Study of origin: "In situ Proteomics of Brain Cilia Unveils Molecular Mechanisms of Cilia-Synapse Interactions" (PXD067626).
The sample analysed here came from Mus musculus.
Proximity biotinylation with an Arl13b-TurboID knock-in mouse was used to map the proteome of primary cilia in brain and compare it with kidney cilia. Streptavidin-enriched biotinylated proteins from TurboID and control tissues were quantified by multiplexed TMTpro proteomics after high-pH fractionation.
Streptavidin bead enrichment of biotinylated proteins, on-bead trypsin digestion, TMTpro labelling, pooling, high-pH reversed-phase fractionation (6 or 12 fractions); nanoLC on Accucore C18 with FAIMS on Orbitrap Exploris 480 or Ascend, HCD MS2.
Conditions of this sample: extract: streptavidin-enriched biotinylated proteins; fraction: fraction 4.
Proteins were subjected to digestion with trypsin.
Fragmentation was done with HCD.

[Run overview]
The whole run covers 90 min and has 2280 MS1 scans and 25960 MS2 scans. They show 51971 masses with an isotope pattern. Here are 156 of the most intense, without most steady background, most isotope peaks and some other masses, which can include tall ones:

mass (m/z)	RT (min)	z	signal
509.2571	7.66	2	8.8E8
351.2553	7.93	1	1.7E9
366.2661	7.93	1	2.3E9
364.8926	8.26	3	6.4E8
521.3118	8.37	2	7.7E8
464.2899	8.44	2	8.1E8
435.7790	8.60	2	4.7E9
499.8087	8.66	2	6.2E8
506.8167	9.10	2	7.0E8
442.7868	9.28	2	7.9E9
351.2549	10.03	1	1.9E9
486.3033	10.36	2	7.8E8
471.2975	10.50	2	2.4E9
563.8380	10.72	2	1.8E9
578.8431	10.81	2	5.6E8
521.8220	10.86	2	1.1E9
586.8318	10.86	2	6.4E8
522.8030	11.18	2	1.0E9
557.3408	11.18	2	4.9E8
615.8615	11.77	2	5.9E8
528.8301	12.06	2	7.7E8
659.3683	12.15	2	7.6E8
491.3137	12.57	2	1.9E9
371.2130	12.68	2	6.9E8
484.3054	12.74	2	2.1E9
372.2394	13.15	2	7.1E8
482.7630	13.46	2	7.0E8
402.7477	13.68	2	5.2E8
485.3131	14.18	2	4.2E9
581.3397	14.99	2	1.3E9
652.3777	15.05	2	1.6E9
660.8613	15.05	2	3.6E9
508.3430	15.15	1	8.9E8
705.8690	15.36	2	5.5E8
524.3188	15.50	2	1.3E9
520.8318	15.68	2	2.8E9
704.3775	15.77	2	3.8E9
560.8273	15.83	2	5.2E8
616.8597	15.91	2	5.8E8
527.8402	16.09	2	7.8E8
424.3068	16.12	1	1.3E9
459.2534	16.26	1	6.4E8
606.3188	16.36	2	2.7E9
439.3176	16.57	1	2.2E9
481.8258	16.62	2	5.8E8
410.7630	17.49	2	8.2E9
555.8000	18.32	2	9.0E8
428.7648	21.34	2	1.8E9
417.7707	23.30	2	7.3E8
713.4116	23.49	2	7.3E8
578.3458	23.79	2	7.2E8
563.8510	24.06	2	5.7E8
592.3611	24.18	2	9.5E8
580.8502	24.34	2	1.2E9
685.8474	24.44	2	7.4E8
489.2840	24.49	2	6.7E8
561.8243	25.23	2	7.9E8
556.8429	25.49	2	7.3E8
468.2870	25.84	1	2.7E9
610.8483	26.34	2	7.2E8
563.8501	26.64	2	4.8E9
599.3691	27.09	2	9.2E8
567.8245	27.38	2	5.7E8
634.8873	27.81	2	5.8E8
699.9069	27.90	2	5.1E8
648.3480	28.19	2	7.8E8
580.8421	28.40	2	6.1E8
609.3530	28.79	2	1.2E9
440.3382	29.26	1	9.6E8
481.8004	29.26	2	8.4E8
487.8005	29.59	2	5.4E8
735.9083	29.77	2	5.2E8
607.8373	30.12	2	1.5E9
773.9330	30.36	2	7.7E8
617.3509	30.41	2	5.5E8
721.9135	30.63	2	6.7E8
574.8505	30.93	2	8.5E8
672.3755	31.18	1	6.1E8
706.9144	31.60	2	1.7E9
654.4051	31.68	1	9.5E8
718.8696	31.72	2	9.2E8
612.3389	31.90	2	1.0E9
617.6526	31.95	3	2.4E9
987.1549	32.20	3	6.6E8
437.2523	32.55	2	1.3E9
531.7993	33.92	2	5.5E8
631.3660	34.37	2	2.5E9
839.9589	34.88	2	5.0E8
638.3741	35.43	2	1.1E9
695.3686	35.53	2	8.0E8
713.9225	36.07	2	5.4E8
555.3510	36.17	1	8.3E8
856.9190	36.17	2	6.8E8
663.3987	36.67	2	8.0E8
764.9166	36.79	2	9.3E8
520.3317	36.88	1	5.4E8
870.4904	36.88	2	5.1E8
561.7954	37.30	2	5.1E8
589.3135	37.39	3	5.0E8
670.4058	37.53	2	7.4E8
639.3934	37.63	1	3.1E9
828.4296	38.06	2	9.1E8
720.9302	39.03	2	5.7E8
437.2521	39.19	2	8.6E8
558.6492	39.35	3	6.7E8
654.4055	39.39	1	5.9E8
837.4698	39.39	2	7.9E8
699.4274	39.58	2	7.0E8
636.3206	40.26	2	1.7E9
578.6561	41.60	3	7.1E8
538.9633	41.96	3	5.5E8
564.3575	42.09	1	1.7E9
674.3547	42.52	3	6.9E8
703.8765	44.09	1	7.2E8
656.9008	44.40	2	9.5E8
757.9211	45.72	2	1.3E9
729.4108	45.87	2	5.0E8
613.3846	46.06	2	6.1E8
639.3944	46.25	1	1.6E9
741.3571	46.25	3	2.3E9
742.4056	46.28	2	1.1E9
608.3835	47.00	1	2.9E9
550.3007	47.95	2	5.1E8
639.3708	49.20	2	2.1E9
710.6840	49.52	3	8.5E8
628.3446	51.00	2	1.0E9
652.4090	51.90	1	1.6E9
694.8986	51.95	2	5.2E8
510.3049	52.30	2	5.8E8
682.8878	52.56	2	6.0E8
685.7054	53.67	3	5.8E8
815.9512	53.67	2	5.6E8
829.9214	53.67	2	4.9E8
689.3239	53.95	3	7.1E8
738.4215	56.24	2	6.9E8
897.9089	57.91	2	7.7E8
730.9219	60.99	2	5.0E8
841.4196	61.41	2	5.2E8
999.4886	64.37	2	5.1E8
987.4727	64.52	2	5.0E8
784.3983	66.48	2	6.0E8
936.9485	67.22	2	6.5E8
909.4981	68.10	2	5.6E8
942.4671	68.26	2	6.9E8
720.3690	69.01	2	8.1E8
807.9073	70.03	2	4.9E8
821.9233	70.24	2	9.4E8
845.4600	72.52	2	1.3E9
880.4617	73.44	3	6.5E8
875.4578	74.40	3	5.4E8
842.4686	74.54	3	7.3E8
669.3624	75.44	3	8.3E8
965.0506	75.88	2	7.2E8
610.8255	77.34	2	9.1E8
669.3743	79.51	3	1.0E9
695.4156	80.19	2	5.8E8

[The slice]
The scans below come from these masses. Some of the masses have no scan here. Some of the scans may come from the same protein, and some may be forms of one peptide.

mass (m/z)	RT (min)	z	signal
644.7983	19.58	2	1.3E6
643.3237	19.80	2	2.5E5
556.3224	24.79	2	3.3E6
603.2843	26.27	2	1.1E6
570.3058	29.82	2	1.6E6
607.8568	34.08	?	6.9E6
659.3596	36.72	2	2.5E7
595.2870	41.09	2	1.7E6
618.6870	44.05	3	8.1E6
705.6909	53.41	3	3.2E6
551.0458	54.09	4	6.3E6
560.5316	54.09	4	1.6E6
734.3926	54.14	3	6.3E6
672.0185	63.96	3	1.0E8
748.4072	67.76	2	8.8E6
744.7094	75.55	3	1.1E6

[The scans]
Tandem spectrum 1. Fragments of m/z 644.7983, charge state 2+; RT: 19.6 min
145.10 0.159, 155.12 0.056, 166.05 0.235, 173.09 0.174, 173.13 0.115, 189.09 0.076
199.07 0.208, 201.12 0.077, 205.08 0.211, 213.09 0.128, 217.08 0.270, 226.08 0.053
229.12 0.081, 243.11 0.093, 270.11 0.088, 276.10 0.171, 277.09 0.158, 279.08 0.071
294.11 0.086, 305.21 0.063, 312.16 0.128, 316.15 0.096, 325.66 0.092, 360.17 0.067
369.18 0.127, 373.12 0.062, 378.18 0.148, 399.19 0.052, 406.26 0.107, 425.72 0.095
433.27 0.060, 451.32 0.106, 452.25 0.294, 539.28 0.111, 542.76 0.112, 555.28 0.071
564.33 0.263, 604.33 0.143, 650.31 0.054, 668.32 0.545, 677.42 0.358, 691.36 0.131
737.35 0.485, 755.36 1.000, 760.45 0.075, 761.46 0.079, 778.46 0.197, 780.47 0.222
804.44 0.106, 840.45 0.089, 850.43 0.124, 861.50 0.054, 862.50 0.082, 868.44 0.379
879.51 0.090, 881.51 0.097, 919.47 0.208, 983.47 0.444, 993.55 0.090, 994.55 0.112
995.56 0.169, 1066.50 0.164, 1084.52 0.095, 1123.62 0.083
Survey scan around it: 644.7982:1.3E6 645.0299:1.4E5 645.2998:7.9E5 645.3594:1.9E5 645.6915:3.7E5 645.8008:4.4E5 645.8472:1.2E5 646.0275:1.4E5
Call: (+304.21)-M(+15.99)SESLDTAD
Confidence: very strong
Source protein: Ras-related protein Rab-3A (Rab3a, P63011)
Marked peaks: y2 at 205.08, intact tag at 305.21, SLD internal at 316.15, b1 at 452.25, b2 at 539.28, b3-CH4SO at 604.33, b3-H2O at 650.31, b3 at 668.32, b4-CH4SO at 691.36, b4-H2O at 737.35, b4 at 755.36, b5-CH4SO at 804.44, a5 at 840.45, b5-H2O at 850.43, b5 at 868.44, b6-CH4SO at 919.47, b6 at 983.47, b7-H2O at 1066.50, b7 at 1084.52

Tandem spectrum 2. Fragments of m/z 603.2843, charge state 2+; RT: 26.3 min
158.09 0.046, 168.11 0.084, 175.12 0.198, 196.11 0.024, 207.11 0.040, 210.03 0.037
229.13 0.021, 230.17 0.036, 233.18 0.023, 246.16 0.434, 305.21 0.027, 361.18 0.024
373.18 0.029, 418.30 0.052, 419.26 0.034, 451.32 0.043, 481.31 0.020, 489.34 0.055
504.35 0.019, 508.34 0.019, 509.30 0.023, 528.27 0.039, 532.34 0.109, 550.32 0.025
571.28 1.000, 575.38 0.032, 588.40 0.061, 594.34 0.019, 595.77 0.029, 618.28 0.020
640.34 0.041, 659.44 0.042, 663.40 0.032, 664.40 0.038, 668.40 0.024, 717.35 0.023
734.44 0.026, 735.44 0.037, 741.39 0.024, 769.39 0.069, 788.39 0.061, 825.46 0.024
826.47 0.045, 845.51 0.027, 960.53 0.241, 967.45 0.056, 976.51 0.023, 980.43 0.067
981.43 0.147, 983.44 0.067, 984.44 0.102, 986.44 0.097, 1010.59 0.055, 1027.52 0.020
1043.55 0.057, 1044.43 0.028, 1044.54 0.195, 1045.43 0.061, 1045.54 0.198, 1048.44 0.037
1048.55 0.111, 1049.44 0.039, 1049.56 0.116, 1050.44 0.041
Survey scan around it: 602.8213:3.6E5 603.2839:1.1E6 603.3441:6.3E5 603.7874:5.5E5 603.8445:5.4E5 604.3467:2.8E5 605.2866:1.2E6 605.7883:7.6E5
Call: (+304.21)-GFMEM(+15.99)DR
Confidence: strong
Source protein: Lipid droplet-regulating VLDL assembly factor AUP1 (Aup1, P70295)
Marked peaks: y1-NH3 at 158.09, y1 at 175.12, intact tag at 305.21, y3-CH4SO at 373.18, a2 at 481.31, b2 at 509.30, prec-CH4SO^2 at 571.28, b3 at 640.34, a4 at 741.39, b4 at 769.39, b6-CH4SO at 967.45

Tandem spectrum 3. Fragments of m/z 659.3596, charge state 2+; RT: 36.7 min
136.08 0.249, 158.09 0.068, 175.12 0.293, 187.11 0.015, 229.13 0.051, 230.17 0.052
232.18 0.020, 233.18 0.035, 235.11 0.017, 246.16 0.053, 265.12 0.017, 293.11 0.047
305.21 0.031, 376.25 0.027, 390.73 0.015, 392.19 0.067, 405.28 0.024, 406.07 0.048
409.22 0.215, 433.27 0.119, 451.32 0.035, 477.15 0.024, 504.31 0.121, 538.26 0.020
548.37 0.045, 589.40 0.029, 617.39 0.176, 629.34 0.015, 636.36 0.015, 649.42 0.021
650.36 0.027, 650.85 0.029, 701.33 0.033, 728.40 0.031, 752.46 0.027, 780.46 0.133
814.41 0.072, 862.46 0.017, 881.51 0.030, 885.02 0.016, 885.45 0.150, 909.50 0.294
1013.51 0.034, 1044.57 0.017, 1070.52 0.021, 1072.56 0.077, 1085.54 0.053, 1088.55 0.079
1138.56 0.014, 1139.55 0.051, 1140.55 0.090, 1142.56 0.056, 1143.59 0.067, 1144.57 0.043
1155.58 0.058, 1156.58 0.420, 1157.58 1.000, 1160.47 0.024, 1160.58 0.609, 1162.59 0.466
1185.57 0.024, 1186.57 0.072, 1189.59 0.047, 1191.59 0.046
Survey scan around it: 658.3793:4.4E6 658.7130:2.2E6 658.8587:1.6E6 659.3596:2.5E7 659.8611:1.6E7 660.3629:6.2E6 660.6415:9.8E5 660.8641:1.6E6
Call: (+304.21)-QALYEYAR
Confidence: very strong
Source protein: Lipid droplet-regulating VLDL assembly factor AUP1 (Aup1, P70295)
Marked peaks: imm(Y) at 136.08, y1-NH3 at 158.09, y1 at 175.12, y2-NH3 at 229.13, y2 at 246.16, intact tag at 305.21, y3-NH3 at 392.19, a1 at 405.28, y3 at 409.22, b1 at 433.27, b2 at 504.31, y4 at 538.26, a3 at 589.40, b3 at 617.39, prec-H2O^2 at 650.36, prec-NH3^2 at 650.85, y5 at 701.33, a4 at 752.46, b4 at 780.46, y6 at 814.41, a5 at 881.51, y7 at 885.45, b5 at 909.50, a6 at 1044.57, b6 at 1072.56, b7 at 1143.59

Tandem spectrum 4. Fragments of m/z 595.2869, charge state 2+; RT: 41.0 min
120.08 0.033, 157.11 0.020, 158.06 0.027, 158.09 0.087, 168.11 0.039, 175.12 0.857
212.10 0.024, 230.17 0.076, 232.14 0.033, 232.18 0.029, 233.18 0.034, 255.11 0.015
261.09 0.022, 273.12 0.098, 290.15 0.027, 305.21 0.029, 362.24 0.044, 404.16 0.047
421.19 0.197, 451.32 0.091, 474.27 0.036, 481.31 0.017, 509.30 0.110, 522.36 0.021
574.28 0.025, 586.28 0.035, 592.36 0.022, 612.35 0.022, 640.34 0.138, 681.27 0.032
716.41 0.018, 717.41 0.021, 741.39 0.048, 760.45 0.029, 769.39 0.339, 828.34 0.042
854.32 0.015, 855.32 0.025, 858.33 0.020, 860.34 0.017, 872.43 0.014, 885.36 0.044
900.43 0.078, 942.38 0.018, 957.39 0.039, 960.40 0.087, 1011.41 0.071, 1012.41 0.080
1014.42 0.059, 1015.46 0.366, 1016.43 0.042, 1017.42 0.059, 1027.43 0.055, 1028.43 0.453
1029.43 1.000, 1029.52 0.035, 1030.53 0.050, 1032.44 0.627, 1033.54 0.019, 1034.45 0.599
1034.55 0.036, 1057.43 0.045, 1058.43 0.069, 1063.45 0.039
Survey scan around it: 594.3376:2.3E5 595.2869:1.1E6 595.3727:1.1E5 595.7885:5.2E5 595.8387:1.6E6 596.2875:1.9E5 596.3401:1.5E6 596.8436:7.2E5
Relative to scan 2, this peptide measures about 15.99 Da lighter. Recurring here: that scan's b2, b3, b4 and y1.
Call: (+304.21)-GFMEMDR
Confidence: very strong
Source protein: Lipid droplet-regulating VLDL assembly factor AUP1 (Aup1, P70295)
Marked peaks: imm(F) at 120.08, y1-H2O at 157.11, y1-NH3 at 158.09, y1 at 175.12, y2-NH3 at 273.12, y2 at 290.15, intact tag at 305.21, b1 at 362.24, y3-NH3 at 404.16, y3 at 421.19, a2 at 481.31, b2 at 509.30, prec-H2O^2 at 586.28, a3 at 612.35, b3 at 640.34, y5 at 681.27, a4 at 741.39, b4 at 769.39, y6 at 828.34, a5 at 872.43, b5 at 900.43, b6 at 1015.46

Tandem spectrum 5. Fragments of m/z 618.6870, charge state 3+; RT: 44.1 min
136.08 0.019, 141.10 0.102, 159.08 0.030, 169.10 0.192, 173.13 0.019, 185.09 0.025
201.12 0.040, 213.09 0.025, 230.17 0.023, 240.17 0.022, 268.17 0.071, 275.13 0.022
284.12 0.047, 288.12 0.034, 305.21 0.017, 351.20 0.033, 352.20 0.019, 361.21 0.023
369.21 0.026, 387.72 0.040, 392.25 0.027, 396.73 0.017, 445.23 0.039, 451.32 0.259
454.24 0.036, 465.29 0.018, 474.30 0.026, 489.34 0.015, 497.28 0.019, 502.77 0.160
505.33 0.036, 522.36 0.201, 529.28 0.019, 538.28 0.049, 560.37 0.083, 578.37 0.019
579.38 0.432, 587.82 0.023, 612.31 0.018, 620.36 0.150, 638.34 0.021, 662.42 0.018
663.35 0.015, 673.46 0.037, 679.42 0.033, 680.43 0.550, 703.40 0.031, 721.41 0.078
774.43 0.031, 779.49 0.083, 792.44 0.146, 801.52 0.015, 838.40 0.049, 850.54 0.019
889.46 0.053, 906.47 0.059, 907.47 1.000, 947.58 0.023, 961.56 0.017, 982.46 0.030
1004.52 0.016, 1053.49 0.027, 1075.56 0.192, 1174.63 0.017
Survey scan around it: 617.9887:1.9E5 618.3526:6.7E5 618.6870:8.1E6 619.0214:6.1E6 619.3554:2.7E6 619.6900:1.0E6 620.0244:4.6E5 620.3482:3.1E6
Call: (+304.21)-SLDTADPAVTGAK(+304.21)
Confidence: very strong
Source protein: Ras-related protein Rab-3A (Rab3a, P63011)
Marked peaks: PA-CO internal at 141.10, TG internal at 159.08, PA internal at 169.10, VT-CO internal at 173.13, DP-CO internal at 185.09, VT internal at 201.12, DP internal at 213.09, PAV internal at 268.17, ADP internal at 284.12, DTA internal at 288.12, intact tag at 305.21, b1 at 392.25, y1 at 451.32, y7-H2O^2 at 465.29, y7^2 at 474.30, b2 at 505.33, y2 at 522.36, y3 at 579.38, b3 at 620.36, y4-H2O at 662.42, y4 at 680.43, b4-H2O at 703.40, b4 at 721.41, b5-H2O at 774.43, y5 at 779.49, b5 at 792.44, y6 at 850.54, b6-H2O at 889.46, b6 at 907.47, y7 at 947.58, b7 at 1004.52, b8 at 1075.56, b9 at 1174.63

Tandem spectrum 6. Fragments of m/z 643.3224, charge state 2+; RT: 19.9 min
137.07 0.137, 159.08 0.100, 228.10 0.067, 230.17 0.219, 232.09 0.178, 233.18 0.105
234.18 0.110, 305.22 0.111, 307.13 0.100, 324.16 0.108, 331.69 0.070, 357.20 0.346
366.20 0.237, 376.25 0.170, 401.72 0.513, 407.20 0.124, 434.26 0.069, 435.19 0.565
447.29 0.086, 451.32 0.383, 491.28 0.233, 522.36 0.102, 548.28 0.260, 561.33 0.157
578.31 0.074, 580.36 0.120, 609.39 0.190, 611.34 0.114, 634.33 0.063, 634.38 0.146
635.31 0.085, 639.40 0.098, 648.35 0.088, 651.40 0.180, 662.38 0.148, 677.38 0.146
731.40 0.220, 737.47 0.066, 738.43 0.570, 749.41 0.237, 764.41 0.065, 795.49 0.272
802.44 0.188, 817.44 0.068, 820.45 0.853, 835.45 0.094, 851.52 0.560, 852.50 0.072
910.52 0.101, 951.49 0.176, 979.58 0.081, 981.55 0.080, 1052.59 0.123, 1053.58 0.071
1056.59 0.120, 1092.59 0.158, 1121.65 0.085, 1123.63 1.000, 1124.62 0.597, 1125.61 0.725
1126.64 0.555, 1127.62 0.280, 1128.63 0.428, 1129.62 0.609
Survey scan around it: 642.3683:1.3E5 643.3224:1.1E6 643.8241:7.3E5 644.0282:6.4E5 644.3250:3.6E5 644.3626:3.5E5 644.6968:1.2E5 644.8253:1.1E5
Call: (+304.21)-AANTSAMSSAA
Confidence: very strong
Source protein: E3 ubiquitin-protein ligase RNF123 (Rnf123, Q5XPI3)
Marked peaks: intact tag at 305.22, b1 at 376.25, b2 at 447.29, b3 at 561.33, a4 at 634.38, b4 at 662.38, b5-H2O at 731.40, b5 at 749.41, b6-H2O at 802.44, b6 at 820.45, b7 at 951.49

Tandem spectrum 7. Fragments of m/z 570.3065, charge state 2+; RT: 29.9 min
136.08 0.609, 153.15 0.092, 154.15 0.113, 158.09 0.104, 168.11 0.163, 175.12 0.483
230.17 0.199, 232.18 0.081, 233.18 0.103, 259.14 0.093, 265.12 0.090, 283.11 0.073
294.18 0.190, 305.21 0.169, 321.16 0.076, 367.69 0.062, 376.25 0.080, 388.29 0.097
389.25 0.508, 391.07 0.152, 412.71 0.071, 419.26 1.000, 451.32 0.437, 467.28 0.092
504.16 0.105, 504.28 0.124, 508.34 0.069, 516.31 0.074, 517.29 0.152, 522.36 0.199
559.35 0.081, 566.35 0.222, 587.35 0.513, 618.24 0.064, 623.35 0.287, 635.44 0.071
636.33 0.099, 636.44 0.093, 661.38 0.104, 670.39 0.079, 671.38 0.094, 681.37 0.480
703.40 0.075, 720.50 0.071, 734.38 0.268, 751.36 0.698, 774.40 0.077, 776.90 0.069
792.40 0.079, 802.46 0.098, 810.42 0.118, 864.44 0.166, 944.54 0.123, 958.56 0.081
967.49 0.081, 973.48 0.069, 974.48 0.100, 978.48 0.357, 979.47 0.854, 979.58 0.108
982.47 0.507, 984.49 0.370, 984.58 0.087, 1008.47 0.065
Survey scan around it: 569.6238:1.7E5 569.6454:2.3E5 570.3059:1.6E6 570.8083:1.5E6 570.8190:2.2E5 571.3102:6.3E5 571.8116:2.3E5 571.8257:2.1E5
Call: (+304.21)-AMEDLTR
Confidence: strong
Source protein: Eukaryotic translation initiation factor 3 subunit E (Eif3e, P60229)
Marked peaks: y1-NH3 at 158.09, y1 at 175.12, y2-NH3 at 259.14, intact tag at 305.21, b1 at 376.25, y3 at 389.25, y4 at 504.28, b3 at 636.33, b4 at 751.36, b5 at 864.44

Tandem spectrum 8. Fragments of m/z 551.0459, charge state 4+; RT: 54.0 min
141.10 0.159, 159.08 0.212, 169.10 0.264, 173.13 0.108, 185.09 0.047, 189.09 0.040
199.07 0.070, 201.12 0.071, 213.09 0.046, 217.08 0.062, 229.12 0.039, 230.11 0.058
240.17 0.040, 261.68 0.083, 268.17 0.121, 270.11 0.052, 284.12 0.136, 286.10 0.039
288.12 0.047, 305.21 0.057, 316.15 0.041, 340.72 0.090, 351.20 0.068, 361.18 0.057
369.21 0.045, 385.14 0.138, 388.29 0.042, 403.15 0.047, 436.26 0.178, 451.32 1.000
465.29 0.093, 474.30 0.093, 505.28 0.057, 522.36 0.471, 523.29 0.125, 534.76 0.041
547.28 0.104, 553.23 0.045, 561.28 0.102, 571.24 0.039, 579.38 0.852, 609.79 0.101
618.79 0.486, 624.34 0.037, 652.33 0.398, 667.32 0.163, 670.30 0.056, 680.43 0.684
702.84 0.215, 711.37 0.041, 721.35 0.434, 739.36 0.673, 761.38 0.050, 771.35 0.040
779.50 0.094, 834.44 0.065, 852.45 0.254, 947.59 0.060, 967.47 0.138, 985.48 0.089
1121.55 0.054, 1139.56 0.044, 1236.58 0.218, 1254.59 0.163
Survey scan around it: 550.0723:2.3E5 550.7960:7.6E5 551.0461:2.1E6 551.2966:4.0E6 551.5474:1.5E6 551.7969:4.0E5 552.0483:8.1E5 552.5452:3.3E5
Against scan 5, this peptide measures about 347.12 Da heavier. Shared peaks include that scan's y1, y2, y3, y4, y5, y7 and y7^2. Moved by the same mass: scan 5's b1 to 739.36 (b4 here), b2 to 852.45 (b5 here), b3 to 967.47 (b6 here), b5 to 1139.56 (b8 here), b6 to 1254.59 (b9 here).
Call: (+304.21)-MSESLDTADPAVTGAK(+304.21)
Confidence: very strong
Source protein: Ras-related protein Rab-3A (Rab3a, P63011)
Marked peaks: PA-CO internal at 141.10, TG internal at 159.08, PA internal at 169.10, SL-CO internal at 173.13, DP-CO internal at 185.09, SE-CO internal at 189.09, SE-H2O internal at 199.07, SL internal at 201.12, DP internal at 213.09, SE internal at 217.08, LD internal at 229.12, TGA internal at 230.11, y2^2 at 261.68, PAV internal at 268.17, DTA-H2O internal at 270.11, ADP internal at 284.12, DTA internal at 288.12, intact tag at 305.21, SLD internal at 316.15, y4^2 at 340.72, PAVT internal at 369.21, DTAD internal at 403.15, b1 at 436.26, y1 at 451.32, y7-H2O^2 at 465.29, y7^2 at 474.30, b2-H2O at 505.28, y2 at 522.36, b2 at 523.29, y3 at 579.38, a3 at 624.34, b3 at 652.33, y4 at 680.43, a4 at 711.37, b4-H2O at 721.35, b4 at 739.36, y5 at 779.50, b5-H2O at 834.44, b5 at 852.45, y7 at 947.59, b6 at 967.47, b8-H2O at 1121.55, b8 at 1139.56, b9-H2O at 1236.58, b9 at 1254.59

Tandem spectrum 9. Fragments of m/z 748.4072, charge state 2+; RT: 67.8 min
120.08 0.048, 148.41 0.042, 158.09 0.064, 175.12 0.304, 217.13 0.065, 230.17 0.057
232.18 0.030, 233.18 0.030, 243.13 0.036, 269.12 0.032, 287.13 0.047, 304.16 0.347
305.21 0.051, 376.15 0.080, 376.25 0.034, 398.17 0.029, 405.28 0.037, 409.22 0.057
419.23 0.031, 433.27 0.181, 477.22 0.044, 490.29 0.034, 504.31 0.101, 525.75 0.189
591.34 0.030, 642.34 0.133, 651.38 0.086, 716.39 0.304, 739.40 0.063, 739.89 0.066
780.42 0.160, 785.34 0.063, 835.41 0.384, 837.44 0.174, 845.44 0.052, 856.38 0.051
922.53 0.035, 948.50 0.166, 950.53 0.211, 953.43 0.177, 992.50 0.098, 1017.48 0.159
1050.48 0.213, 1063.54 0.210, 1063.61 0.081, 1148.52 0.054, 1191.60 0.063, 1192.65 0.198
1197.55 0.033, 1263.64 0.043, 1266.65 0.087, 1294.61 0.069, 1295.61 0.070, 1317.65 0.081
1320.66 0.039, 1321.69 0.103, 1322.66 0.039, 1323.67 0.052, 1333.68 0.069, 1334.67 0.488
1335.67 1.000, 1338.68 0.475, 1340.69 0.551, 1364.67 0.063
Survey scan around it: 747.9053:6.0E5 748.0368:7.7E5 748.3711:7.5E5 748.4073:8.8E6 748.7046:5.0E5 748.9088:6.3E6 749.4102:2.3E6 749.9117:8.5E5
Call: (+304.21)-QAFEGLLEER
Confidence: very strong
Source protein: Mitoguardin 2 (Miga2, Q8BK03)
Marked peaks: imm(F) at 120.08, y1-NH3 at 158.09, y1 at 175.12, y2-NH3 at 287.13, y2 at 304.16, intact tag at 305.21, a1 at 405.28, b1 at 433.27, b2 at 504.31, y5-NH3 at 642.34, b3 at 651.38, y6 at 716.39, prec-H2O^2 at 739.40, prec-NH3^2 at 739.89, b4 at 780.42, b5 at 837.44, y7 at 845.44, a6 at 922.53, b6 at 950.53, y8 at 992.50, y9 at 1063.54, b7 at 1063.61, b8 at 1192.65, b9 at 1321.69
Probable second peptide in the scan: (+304.21)-ANTEDLPFPPASSSDSFR/3 at m/z 748.04, with y3 at 409.22, b2 at 490.29, b3 at 591.34, y7 at 785.34, b5 at 835.41, y8 at 856.38, b6 at 948.50, y9 at 953.43, y10 at 1050.48, y11 at 1197.55, y12 at 1294.61

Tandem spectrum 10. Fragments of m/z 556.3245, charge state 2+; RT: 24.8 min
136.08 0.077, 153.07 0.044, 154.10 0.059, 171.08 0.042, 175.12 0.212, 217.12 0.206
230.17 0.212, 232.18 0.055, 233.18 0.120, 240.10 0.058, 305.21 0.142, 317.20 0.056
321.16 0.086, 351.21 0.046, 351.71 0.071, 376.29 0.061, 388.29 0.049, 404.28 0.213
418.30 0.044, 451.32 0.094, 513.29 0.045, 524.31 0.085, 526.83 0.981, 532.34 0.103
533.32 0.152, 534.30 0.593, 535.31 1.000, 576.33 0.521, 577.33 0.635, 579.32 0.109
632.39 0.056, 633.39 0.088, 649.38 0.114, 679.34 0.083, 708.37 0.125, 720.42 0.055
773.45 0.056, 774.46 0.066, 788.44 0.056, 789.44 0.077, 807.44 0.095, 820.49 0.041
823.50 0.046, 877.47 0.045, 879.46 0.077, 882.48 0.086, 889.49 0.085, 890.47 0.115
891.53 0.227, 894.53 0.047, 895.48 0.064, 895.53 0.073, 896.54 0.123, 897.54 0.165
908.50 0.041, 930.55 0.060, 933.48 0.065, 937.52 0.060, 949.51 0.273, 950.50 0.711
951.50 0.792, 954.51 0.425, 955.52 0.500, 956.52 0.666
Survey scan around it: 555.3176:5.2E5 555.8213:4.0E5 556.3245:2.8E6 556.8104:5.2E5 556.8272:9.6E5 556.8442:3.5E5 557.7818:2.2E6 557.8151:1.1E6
Call: (+304.21)-VEVSAFR
Confidence: weak
Source protein: Isoform 2 of Arginine/serine-rich protein 1 (Rsrp1, Q3UC65-2), if the peptide is right
Marked peaks: y1 at 175.12, intact tag at 305.21, a1 at 376.29, b1 at 404.28, b2 at 533.32, y5 at 579.32, b3 at 632.39, y6 at 708.37, b6 at 937.52

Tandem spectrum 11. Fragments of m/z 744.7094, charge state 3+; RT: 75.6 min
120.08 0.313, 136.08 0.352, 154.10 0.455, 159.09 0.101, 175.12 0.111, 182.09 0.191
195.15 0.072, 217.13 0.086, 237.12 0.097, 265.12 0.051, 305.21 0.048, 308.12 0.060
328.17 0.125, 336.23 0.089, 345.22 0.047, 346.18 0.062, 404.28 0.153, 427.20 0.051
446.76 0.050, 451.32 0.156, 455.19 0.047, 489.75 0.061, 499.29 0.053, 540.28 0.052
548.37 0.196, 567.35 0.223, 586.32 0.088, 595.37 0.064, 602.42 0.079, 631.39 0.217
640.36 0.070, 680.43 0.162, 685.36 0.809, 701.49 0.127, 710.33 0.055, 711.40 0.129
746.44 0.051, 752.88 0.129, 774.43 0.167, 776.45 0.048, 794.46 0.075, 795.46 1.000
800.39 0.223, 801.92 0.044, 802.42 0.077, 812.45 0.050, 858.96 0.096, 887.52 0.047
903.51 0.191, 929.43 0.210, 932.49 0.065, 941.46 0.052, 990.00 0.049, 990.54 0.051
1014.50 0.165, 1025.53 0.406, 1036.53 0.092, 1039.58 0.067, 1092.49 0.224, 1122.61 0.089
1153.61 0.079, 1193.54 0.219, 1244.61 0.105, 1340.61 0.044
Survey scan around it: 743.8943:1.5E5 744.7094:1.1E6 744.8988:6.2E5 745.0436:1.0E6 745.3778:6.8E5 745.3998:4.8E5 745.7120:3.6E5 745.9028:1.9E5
Call: (+304.21)-VYIDPFTYEDPNEAVR
Confidence: very strong
Source protein: Ephrin type-B receptor 3 (Ephb3, P54754) (or a close relative)
Marked peaks: imm(F) at 120.08, imm(Y) at 136.08, y1 at 175.12, TY-CO internal at 237.12, TY internal at 265.12, intact tag at 305.21, PFT-H2O internal at 328.17, y3 at 345.22, PFT internal at 346.18, b1 at 404.28, b2 at 567.35, b3 at 680.43, y6 at 685.36, y12-H2O^2 at 710.33, b4 at 795.46, y7 at 800.39, y8 at 929.43, b6 at 1039.58, y9 at 1092.49, b7-H2O at 1122.61, y10 at 1193.54, y11 at 1340.61

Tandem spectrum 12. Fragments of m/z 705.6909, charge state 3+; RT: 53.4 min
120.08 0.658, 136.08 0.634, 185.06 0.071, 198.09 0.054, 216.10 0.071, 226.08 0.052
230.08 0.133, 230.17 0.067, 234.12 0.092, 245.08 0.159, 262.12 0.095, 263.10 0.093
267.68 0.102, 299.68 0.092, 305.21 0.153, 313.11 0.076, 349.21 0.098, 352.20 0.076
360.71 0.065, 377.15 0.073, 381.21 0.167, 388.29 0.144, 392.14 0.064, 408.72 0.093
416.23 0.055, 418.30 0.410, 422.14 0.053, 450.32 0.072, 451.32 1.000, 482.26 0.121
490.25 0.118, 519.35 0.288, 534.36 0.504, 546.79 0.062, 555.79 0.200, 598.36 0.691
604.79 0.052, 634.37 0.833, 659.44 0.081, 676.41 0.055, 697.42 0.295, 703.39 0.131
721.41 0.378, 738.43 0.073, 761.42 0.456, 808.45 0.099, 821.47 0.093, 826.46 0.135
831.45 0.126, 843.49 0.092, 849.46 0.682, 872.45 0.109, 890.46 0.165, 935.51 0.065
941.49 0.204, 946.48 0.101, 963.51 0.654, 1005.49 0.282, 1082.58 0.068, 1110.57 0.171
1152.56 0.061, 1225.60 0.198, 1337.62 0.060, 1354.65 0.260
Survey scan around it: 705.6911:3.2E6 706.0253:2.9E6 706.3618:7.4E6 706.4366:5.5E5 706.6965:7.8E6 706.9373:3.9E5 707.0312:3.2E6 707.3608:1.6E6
Call: (+304.21)-LTDSQNFDEYM(+15.99)K(+304.21)
Confidence: very strong
Source protein: Fatty acid-binding protein, brain (Fabp7, P51880)
Marked peaks: imm(F) at 120.08, imm(Y) at 136.08, SQ-H2O internal at 198.09, SQ internal at 216.10, NF-CO internal at 234.12, DE internal at 245.08, NF internal at 262.12, FD internal at 263.10, y2-CH4SO^2 at 267.68, y2^2 at 299.68, intact tag at 305.21, y3-CH4SO^2 at 349.21, NFD internal at 377.15, y3^2 at 381.21, FDE internal at 392.14, b1 at 418.30, y1 at 451.32, b2 at 519.35, y2-CH4SO at 534.36, y2 at 598.36, b3 at 634.37, y3-CH4SO at 697.42, b4-H2O at 703.39, b4 at 721.41, y3 at 761.42, a5 at 821.47, y4-CH4SO at 826.46, b5-H2O at 831.45, b5 at 849.46, y4-H2O at 872.45, y4 at 890.46, a6 at 935.51, y5-CH4SO at 941.49, b6-NH3 at 946.48, b6 at 963.51, y5 at 1005.49, a7 at 1082.58, b7 at 1110.57, y6 at 1152.56, b8 at 1225.60, b9-NH3 at 1337.62, b9 at 1354.65

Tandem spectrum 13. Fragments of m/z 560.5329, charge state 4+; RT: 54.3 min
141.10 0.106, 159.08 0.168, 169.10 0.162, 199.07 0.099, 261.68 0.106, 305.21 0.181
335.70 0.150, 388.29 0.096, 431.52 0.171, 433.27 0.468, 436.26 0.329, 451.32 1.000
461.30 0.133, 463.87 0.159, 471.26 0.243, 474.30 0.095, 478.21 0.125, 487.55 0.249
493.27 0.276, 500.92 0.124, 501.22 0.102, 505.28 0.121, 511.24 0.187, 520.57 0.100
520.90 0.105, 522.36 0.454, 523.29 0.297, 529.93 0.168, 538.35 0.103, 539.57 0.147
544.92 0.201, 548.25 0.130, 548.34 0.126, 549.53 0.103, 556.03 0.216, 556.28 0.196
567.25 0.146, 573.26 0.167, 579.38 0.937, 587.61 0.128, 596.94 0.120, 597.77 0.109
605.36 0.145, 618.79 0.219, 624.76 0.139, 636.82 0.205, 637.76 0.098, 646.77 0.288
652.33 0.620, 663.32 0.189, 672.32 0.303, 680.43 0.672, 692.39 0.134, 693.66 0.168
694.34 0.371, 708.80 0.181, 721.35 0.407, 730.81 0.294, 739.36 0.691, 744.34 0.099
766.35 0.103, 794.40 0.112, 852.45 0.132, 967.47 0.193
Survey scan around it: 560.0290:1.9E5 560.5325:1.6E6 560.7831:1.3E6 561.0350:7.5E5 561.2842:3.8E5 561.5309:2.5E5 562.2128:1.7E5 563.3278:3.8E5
Against scan 8, this peptide measures about 37.95 Da heavier. Shared peaks include scan 8's b5, b6, y1, y2, y2^2, y3, y4 and y7^2.
Call: (+304.21)-MSESLDTADPAVTGAK(+304.21), carrying a calcium ion in place of two protons (+37.947 Da) at an undetermined site
Confidence: strong
Source protein: Ras-related protein Rab-3A (Rab3a, P63011)
Marked peaks: PA-CO internal at 141.10, TG internal at 159.08, PA internal at 169.10, y2^2 at 261.68, intact tag at 305.21, b1 at 436.26, y1 at 451.32, y7^2 at 474.30, b2-H2O at 505.28, y2 at 522.36, b2 at 523.29, prec-H2O^4 at 556.03, prec-NH3^4 at 556.28, y3 at 579.38, y10^2 at 636.82, b3 at 652.33, y4 at 680.43, y11^2 at 694.34, b4-H2O at 721.35, b4 at 739.36, y13^2 at 794.40, b5 at 852.45, b6 at 967.47

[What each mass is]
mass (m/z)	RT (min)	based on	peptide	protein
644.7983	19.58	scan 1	(+304.21)-M(+15.99)SESLDTAD	Rab3a
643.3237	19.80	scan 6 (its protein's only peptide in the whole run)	(+304.21)-AANTSAMSSAA	Rnf123 (rests on one peptide)
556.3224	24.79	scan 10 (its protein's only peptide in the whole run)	(+304.21)-VEVSAFR (only a guess)	Rsrp1, if the peptide is right (rests on one peptide)
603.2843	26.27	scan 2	(+304.21)-GFMEM(+15.99)DR	Aup1
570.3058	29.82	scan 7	(+304.21)-AMEDLTR	Eif3e
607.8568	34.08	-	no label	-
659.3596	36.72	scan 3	(+304.21)-QALYEYAR	Aup1
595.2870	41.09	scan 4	(+304.21)-GFMEMDR	Aup1
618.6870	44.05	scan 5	(+304.21)-SLDTADPAVTGAK(+304.21)	Rab3a
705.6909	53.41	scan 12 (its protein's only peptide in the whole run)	(+304.21)-LTDSQNFDEYM(+15.99)K(+304.21)	Fabp7 (rests on one peptide)
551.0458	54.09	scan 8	(+304.21)-MSESLDTADPAVTGAK(+304.21)	Rab3a
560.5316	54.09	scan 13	(+304.21)-MSESLDTADPAVTGAK(+304.21) with a calcium ion in place of two protons (+37.947 Da); the site is not settled	Rab3a
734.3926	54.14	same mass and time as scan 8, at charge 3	(+304.21)-MSESLDTADPAVTGAK(+304.21)	Rab3a
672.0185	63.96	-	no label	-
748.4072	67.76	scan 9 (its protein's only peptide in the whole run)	(+304.21)-QAFEGLLEER	Miga2 (rests on one peptide)
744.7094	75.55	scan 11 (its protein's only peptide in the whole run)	(+304.21)-VYIDPFTYEDPNEAVR	Ephb3 (or a close relative) (rests on one peptide)

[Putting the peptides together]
- Scans 1, 5, 8 and 13: 3 peptides of Ras-related protein Rab-3A (Rab3a, P63011). These scans cover residues 187-202 of its 220 residues.
- Scans 2, 3 and 4: 2 peptides of Lipid droplet-regulating VLDL assembly factor AUP1 (Aup1, P70295). These scans cover residues 128-134 and 391-398 of its 410 residues.